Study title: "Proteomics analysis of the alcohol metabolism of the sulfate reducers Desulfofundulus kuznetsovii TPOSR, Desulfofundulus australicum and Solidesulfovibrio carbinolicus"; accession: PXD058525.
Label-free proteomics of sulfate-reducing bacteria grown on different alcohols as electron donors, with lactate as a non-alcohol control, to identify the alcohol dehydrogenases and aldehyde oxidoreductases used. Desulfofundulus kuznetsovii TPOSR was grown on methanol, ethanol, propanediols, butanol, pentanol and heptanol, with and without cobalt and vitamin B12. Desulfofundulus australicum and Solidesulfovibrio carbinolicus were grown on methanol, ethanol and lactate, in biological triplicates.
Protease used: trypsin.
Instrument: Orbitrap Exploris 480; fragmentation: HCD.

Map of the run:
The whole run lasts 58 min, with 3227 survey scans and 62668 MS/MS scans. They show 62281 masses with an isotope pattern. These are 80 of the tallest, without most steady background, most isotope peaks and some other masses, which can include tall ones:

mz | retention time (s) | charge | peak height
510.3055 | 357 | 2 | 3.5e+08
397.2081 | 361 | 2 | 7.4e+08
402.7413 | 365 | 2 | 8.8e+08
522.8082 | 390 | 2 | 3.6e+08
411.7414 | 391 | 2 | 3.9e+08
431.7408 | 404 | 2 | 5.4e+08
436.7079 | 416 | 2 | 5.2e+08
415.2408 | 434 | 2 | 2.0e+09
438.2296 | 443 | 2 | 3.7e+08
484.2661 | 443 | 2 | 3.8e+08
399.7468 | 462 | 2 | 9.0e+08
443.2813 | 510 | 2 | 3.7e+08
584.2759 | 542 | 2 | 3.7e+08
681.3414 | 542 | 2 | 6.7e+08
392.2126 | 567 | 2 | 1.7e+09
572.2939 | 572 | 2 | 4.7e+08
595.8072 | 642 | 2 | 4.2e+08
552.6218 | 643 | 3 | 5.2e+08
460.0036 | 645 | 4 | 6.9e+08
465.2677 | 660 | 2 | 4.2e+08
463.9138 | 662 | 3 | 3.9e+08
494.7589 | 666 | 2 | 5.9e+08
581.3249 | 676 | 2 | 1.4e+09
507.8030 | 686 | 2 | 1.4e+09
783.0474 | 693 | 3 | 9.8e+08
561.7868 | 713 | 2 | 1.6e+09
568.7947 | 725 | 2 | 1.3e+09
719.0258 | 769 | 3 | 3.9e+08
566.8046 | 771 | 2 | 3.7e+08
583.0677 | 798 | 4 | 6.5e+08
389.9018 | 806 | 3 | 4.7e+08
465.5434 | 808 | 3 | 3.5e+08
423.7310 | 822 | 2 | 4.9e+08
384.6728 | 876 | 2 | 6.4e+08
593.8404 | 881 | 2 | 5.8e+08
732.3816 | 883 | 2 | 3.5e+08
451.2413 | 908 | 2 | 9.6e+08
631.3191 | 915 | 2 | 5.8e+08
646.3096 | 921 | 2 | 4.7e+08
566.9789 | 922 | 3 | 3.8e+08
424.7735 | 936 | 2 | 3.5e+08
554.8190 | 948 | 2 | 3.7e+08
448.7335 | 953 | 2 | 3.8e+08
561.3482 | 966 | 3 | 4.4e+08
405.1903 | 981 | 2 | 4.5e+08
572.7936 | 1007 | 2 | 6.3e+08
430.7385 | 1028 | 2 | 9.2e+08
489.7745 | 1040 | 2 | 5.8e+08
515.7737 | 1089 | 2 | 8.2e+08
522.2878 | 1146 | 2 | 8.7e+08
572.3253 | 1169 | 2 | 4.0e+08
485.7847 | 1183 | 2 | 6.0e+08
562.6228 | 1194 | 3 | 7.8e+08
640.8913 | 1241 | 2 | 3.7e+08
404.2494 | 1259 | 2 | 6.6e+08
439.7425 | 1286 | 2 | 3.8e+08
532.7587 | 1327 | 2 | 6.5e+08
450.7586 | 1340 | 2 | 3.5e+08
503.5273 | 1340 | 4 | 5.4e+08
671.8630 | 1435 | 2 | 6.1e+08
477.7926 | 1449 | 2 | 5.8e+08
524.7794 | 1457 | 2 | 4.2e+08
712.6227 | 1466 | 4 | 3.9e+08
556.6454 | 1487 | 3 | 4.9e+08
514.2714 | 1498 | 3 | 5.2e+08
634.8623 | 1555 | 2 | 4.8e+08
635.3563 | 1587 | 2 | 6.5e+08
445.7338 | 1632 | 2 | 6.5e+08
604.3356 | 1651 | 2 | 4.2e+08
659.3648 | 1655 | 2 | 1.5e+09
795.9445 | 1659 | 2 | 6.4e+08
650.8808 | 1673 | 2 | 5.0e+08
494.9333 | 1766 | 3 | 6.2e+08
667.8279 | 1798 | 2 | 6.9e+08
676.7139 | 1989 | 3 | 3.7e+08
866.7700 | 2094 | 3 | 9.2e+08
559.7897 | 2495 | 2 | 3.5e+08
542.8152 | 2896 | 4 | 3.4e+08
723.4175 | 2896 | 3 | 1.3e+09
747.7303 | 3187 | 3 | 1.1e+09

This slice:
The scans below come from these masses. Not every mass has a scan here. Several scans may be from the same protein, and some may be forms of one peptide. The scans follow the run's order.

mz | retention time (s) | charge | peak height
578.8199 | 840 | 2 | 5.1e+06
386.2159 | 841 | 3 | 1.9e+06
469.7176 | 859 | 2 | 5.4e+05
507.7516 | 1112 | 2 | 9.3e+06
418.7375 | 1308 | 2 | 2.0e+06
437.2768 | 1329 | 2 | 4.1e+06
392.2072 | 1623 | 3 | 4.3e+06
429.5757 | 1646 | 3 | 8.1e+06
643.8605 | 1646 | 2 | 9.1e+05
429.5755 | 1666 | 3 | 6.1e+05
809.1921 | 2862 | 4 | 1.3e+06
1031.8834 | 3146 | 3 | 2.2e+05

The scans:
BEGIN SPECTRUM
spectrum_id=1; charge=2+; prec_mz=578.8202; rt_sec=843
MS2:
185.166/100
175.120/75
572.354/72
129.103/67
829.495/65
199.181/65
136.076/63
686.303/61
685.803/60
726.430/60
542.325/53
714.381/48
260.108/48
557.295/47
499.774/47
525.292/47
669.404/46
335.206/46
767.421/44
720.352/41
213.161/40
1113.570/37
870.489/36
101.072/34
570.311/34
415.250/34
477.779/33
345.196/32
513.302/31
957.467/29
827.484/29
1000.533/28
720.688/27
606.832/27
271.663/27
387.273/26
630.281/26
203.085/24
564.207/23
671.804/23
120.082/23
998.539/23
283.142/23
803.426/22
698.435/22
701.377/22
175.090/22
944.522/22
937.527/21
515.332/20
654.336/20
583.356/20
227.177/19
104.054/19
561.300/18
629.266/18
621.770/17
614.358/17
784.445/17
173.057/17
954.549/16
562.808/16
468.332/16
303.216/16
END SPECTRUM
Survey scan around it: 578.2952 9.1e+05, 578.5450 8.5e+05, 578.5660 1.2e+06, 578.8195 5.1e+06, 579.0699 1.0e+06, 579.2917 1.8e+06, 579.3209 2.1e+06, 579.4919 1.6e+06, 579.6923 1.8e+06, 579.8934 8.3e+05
Annotated peaks:
m/z 175.120: y1
m/z 542.325: y4
m/z 784.445: y6
m/z 954.549: y8
m/z 477.779: y8(2+)
m/z 513.302: y9(2+)
m/z 203.085: b2
m/z 260.108: b3
m/z 525.292: y4-NH3
m/z 654.336: y5-NH3
m/z 767.421: y6-NH3
m/z 937.527: y8-NH3
m/z 175.090: a2
m/z 570.311: parent-NH3(2+)
m/z 104.054: immonium M
Peptide matches:
- MAGILEPNRR: 99%
From: Aminotransferase (C3Y92_06710, A0A4V0YQN7, Solidesulfovibrio carbinolicus)

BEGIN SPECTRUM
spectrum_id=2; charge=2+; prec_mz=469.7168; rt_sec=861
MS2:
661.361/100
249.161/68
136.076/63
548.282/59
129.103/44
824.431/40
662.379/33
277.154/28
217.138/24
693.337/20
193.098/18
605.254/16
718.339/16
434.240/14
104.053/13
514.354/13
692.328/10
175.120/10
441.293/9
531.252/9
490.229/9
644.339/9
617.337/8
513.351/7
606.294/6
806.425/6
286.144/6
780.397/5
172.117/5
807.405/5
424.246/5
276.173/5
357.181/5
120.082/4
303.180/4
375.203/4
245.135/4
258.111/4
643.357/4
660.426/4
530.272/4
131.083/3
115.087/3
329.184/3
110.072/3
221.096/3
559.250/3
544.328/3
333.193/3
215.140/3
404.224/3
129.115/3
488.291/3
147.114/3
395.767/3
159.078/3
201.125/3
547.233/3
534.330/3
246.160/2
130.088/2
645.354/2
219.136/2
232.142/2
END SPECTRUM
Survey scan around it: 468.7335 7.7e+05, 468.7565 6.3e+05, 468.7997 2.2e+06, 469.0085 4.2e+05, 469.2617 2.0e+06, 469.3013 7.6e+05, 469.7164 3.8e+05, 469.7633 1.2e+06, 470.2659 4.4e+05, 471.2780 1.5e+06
Annotated peaks:
m/z 175.120: y1
m/z 246.160: y2
m/z 375.203: y3
m/z 490.229: y4
m/z 605.254: y5
m/z 718.339: y6
m/z 221.096: b2
m/z 193.098: a2
m/z 129.115: immonium R
m/z 136.076: immonium Y
Peptide matches:
- GYLDDEAR: 99%
From: AMP-dependent synthetase/ligase domain-containing protein (C3Y92_20515, A0A4P6HQR6, Solidesulfovibrio carbinolicus)
Probable second peptide in the scan: IYINTTGR [z=2] - y2 232.142, b2 277.154, y3 333.193, y4 434.240, y5 548.282, y7 824.431

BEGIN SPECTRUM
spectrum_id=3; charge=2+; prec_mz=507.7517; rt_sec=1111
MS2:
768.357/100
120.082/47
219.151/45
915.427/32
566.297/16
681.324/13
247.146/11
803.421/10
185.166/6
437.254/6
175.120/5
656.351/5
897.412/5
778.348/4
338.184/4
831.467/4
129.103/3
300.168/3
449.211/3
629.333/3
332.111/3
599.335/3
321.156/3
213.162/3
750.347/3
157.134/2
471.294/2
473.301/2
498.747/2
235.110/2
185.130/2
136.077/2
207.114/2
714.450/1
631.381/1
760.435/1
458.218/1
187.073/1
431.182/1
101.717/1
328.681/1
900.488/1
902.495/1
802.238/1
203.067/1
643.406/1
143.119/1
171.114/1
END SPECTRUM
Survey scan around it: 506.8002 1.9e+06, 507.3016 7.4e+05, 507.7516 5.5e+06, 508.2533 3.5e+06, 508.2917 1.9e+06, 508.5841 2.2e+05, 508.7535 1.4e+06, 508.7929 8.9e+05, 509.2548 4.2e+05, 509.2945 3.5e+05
Annotated peaks:
m/z 175.120: y1
m/z 338.184: y2
m/z 437.254: y3
m/z 566.297: y4
m/z 681.324: y5
m/z 768.357: y6
m/z 915.427: y7
m/z 458.218: y7(2+)
m/z 247.146: b2
m/z 449.211: b4
m/z 321.156: y2-NH3
m/z 750.347: y6-H2O
m/z 897.412: y7-H2O
m/z 219.151: a2
m/z 498.747: parent-H2O(2+)
m/z 203.067: int. SD
m/z 207.114: int. FS-CO
m/z 235.110: int. FS
m/z 332.111: int. SDE
m/z 431.182: int. SDEV
m/z 120.082: immonium F
m/z 136.077: immonium Y
Peptide matches:
- VFSDEVYR: 99%
From: Aminotransferase (C3Y92_06710, A0A4V0YQN7, Solidesulfovibrio carbinolicus)

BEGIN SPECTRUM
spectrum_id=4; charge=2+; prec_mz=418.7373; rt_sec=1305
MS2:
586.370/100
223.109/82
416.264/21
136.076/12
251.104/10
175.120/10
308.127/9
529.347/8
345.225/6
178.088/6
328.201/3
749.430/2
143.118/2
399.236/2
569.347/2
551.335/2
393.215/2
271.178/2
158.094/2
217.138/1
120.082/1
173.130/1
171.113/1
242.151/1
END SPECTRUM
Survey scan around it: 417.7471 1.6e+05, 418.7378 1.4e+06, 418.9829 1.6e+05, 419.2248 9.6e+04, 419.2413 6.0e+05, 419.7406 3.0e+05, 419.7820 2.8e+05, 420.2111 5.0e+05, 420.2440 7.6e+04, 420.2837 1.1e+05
Annotated peaks:
m/z 175.120: y1
m/z 345.225: y3
m/z 416.264: y4
m/z 529.347: y5
m/z 586.370: y6
m/z 749.430: y7
m/z 251.104: b2
m/z 308.127: b3
m/z 158.094: y1-NH3
m/z 271.178: y2-NH3
m/z 328.201: y3-NH3
m/z 399.236: y4-NH3
m/z 569.347: y6-NH3
m/z 223.109: a2
m/z 143.118: int. GL-CO
m/z 171.113: int. GL
m/z 242.151: int. GLA
m/z 136.076: immonium Y
Peptide matches:
- SYGLAGLR: 99%
From: Aminotransferase (C3Y92_06710, A0A4V0YQN7, Solidesulfovibrio carbinolicus)

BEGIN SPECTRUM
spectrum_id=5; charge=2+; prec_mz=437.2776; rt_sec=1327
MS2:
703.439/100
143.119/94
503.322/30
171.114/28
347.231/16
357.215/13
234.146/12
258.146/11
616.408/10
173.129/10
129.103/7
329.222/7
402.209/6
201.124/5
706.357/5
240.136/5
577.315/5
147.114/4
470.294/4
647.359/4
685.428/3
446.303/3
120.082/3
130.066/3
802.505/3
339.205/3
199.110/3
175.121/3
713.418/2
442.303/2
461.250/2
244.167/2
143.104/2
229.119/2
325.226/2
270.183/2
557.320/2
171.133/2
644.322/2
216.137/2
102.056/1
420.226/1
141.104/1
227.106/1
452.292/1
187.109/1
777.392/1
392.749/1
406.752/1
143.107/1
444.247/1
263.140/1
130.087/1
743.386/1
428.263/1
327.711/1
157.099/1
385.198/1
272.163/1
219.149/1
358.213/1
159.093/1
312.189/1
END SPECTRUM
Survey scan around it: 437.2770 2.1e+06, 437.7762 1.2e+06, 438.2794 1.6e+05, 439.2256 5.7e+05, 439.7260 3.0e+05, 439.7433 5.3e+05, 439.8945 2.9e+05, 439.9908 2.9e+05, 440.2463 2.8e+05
Annotated peaks:
m/z 147.114: y1
m/z 234.146: y2
m/z 347.231: y3
m/z 446.303: y4
m/z 503.322: y5
m/z 616.408: y6
m/z 703.439: y7
m/z 802.505: y8
m/z 171.114: b2
m/z 258.146: b3
m/z 129.103: y1-H2O
m/z 130.087: y1-NH3
m/z 216.137: y2-H2O
m/z 329.222: y3-H2O
m/z 685.428: y7-H2O
m/z 392.749: y8-H2O(2+)
m/z 240.136: b3-H2O
m/z 143.119: a2
m/z 157.099: int. GV
m/z 173.129: int. SL-CO
m/z 187.109: int. VS
m/z 201.124: int. SL
m/z 270.183: int. LGV
m/z 357.215: int. VSLG
Peptide matches:
- AVSLGVLSK: 99%
From: Aminotransferase (C3Y92_06710, A0A4V0YQN7, Solidesulfovibrio carbinolicus)

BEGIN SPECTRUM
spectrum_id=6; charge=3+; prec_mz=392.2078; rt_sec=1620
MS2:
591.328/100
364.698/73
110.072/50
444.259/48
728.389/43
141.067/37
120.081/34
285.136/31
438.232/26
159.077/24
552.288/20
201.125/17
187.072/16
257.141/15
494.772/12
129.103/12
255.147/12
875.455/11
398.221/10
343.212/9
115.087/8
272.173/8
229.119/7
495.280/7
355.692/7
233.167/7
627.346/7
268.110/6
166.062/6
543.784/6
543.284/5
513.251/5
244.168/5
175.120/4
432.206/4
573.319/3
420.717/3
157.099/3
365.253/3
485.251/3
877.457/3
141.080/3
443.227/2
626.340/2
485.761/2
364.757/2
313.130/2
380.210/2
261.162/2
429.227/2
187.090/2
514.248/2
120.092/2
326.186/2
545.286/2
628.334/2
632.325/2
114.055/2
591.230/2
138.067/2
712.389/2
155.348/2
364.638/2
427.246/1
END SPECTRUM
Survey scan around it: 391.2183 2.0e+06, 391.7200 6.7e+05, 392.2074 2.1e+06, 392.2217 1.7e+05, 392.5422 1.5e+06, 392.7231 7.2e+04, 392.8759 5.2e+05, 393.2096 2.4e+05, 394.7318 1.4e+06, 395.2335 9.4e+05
Annotated peaks:
m/z 175.120: y1
m/z 272.173: y2
m/z 343.212: y3
m/z 444.259: y4
m/z 591.328: y5
m/z 728.389: y6
m/z 364.698: y6(2+)
m/z 875.455: y7
m/z 438.232: y7(2+)
m/z 494.772: y8(2+)
m/z 552.288: y9(2+)
m/z 187.072: b2
m/z 255.147: y2-NH3
m/z 326.186: y3-NH3
m/z 573.319: y5-H2O
m/z 355.692: y6-H2O(2+)
m/z 429.227: y7-H2O(2+)
m/z 543.284: y9-H2O(2+)
m/z 159.077: a2
m/z 201.125: int. DL-CO
m/z 229.119: int. DL
m/z 233.167: int. LF-CO
m/z 257.141: int. FH-CO
m/z 261.162: int. LF
m/z 285.136: int. FH
m/z 398.221: int. LFH
m/z 432.206: int. FHF
m/z 513.251: int. DLFH
m/z 545.286: int. LFHF
m/z 110.072: immonium H
m/z 120.081: immonium F
m/z 543.784: y9-H2O(2+)+i
Peptide matches:
- ADLFHFTAPR: 99%
From: Aminotransferase (C3Y92_06710, A0A4V0YQN7, Solidesulfovibrio carbinolicus)

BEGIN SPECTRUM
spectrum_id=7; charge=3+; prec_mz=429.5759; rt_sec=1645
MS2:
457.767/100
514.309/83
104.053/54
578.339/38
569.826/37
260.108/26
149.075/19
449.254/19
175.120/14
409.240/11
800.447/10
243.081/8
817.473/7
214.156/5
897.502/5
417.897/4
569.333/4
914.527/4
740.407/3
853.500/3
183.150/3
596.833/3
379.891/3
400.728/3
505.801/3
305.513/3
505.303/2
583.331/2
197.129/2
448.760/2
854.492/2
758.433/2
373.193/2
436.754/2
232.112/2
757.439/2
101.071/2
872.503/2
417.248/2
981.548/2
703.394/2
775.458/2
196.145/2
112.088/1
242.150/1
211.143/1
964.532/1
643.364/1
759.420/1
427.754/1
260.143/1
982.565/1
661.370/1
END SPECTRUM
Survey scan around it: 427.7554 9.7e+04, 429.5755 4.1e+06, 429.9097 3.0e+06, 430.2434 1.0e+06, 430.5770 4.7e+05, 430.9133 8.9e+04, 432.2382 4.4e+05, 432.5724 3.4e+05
Annotated peaks:
m/z 175.120: y1
m/z 417.248: y3
m/z 817.473: y6
m/z 409.240: y6(2+)
m/z 914.527: y7
m/z 457.767: y7(2+)
m/z 305.513: y7(3+)
m/z 514.309: y8(2+)
m/z 578.339: y9(2+)
m/z 260.108: b2
m/z 373.193: b3
m/z 703.394: y5-NH3
m/z 800.447: y6-NH3
m/z 400.728: y6-NH3(2+)
m/z 897.502: y7-NH3
m/z 448.760: y7-H2O(2+)
m/z 449.254: y7-NH3(2+)
m/z 505.303: y8-H2O(2+)
m/z 505.801: y8-NH3(2+)
m/z 569.333: y9-H2O(2+)
m/z 569.826: y9-NH3(2+)
m/z 243.081: b2-NH3
m/z 232.112: a2
m/z 183.150: int. LP-CO
m/z 211.143: int. LP
m/z 214.156: int. QL-CO
m/z 242.150: int. QL
m/z 643.364: int. PFRLE
m/z 101.071: immonium Q
m/z 104.053: immonium M
m/z 112.088: immonium R-NH3
Peptide matches:
- MQLPPFRLER: 99%
From: Aminotransferase (C3Y92_06710, A0A4V0YQN7, Solidesulfovibrio carbinolicus)

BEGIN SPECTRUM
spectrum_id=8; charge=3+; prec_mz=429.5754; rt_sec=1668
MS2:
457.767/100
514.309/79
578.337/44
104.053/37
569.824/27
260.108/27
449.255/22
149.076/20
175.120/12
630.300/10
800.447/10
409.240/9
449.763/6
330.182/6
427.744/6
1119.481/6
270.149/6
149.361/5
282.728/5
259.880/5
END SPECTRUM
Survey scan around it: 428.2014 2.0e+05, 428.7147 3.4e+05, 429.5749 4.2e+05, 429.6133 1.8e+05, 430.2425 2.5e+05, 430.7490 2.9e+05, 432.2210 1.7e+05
The same precursor as scan 7 and at about the same time. Recurring here: that scan's b2, y1, y6(2+), y7(2+), y8(2+) and y9(2+).
Annotated peaks:
m/z 175.120: y1
m/z 409.240: y6(2+)
m/z 457.767: y7(2+)
m/z 514.309: y8(2+)
m/z 578.337: y9(2+)
m/z 260.108: b2
m/z 800.447: y6-NH3
m/z 449.255: y7-NH3(2+)
m/z 569.824: y9-NH3(2+)
m/z 104.053: immonium M
Peptide matches:
- MQLPPFRLER: 99%
From: Aminotransferase (C3Y92_06710, A0A4V0YQN7, Solidesulfovibrio carbinolicus)

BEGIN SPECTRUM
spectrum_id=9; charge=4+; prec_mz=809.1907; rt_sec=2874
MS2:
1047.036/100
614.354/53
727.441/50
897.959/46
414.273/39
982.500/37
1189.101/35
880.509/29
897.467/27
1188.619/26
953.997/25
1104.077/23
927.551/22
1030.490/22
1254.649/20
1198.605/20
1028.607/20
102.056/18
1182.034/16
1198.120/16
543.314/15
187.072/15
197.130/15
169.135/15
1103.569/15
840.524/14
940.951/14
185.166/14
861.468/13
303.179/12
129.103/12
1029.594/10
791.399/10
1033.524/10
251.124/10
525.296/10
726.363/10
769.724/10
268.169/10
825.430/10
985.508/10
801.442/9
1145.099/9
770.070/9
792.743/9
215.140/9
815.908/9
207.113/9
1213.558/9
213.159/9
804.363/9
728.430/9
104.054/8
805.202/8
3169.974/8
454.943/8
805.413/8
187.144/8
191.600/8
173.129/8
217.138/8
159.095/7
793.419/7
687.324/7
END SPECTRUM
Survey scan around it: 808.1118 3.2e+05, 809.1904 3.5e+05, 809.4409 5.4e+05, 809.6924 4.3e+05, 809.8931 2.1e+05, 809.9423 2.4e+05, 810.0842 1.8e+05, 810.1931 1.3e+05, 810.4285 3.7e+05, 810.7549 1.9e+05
Annotated peaks:
m/z 414.273: y4
m/z 543.314: y5
m/z 614.354: y6
m/z 727.441: y7
m/z 840.524: y8
m/z 927.551: y9
m/z 1028.607: y10
m/z 213.159: b2
m/z 880.509: b7
m/z 791.399: b13(2+)
m/z 897.467: b15(2+)
m/z 953.997: b16(2+)
m/z 982.500: b17(2+)
m/z 1047.036: b18(2+)
m/z 1103.569: b19(2+)
m/z 769.724: b20(3+)
m/z 129.103: y1-H2O
m/z 525.296: y5-H2O
m/z 1145.099: b20-H2O(2+)
m/z 1188.619: b21-H2O(2+)
m/z 1189.101: b21-NH3(2+)
m/z 185.166: a2
m/z 187.072: int. GE
m/z 187.144: int. LT-CO
m/z 197.130: int. LT-H2O
m/z 215.140: int. LT
m/z 268.169: int. PAV
m/z 102.056: immonium E
m/z 159.095: immonium W
m/z 1104.077: b19(2+)+i
Peptide matches:
- VLPWRLDPDRDFAPDLGELTSLLAEPAVK: 99%
From: Aminotransferase (C3Y92_06710, A0A4V0YQN7, Solidesulfovibrio carbinolicus)

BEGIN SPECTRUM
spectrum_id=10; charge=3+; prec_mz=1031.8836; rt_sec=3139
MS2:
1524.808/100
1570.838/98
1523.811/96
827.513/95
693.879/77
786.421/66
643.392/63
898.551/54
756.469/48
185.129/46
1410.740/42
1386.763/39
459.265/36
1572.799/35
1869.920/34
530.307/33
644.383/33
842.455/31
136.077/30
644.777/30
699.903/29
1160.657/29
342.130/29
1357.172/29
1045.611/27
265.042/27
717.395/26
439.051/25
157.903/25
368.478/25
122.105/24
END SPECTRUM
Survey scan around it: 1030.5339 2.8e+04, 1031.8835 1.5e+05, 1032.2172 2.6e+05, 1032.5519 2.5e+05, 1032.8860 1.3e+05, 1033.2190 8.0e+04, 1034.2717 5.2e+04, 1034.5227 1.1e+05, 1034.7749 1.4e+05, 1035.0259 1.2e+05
Annotated peaks:
m/z 459.265: y5
m/z 530.307: y6
m/z 643.392: y7
m/z 756.469: y8
m/z 827.513: y9
m/z 898.551: y10
m/z 1045.611: y11
m/z 1160.657: y12
m/z 1386.763: y14
m/z 693.879: y14(2+)
m/z 1570.838: y16
m/z 842.455: y17(2+)
m/z 185.129: b2
m/z 644.383: b6
m/z 1410.740: b13
m/z 1523.811: b14
m/z 342.130: int. PED
m/z 136.077: immonium Y
m/z 1524.808: b14+i
Peptide matches:
- ALVVNFPHNPTGYLPSPEDFAAILAAAAAR: 90%
From: Aminotransferase (C3Y92_06710, A0A4V0YQN7, Solidesulfovibrio carbinolicus)

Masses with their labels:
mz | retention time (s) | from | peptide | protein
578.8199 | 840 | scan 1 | MAGILEPNRR | Aminotransferase (A0A4V0YQN7)
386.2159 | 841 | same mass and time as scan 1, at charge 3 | MAGILEPNRR | Aminotransferase (A0A4V0YQN7)
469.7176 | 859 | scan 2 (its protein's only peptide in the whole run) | GYLDDEAR | AMP-dependent synthetase/ligase domain-containing protein (A0A4P6HQR6) (rests on one peptide)
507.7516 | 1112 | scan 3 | VFSDEVYR | Aminotransferase (A0A4V0YQN7)
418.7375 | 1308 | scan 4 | SYGLAGLR | Aminotransferase (A0A4V0YQN7)
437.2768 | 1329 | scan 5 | AVSLGVLSK | Aminotransferase (A0A4V0YQN7)
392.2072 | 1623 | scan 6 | ADLFHFTAPR | Aminotransferase (A0A4V0YQN7)
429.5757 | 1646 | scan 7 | MQLPPFRLER | Aminotransferase (A0A4V0YQN7)
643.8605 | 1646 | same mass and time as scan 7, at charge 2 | MQLPPFRLER | Aminotransferase (A0A4V0YQN7)
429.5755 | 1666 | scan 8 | MQLPPFRLER | Aminotransferase (A0A4V0YQN7)
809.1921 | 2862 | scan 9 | VLPWRLDPDRDFAPDLGELTSLLAEPAVK | Aminotransferase (A0A4V0YQN7)
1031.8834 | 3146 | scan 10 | ALVVNFPHNPTGYLPSPEDFAAILAAAAAR | Aminotransferase (A0A4V0YQN7)

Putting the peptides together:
- Scans 1, 3, 4, 5, 6, 7, 8, 9 and 10: 8 peptides of Aminotransferase (C3Y92_06710, A0A4V0YQN7, Solidesulfovibrio carbinolicus). These scans cover residues 1-10, 124-182, 186-193, 213-229, 277-286 and 296-305 of its 377 residues.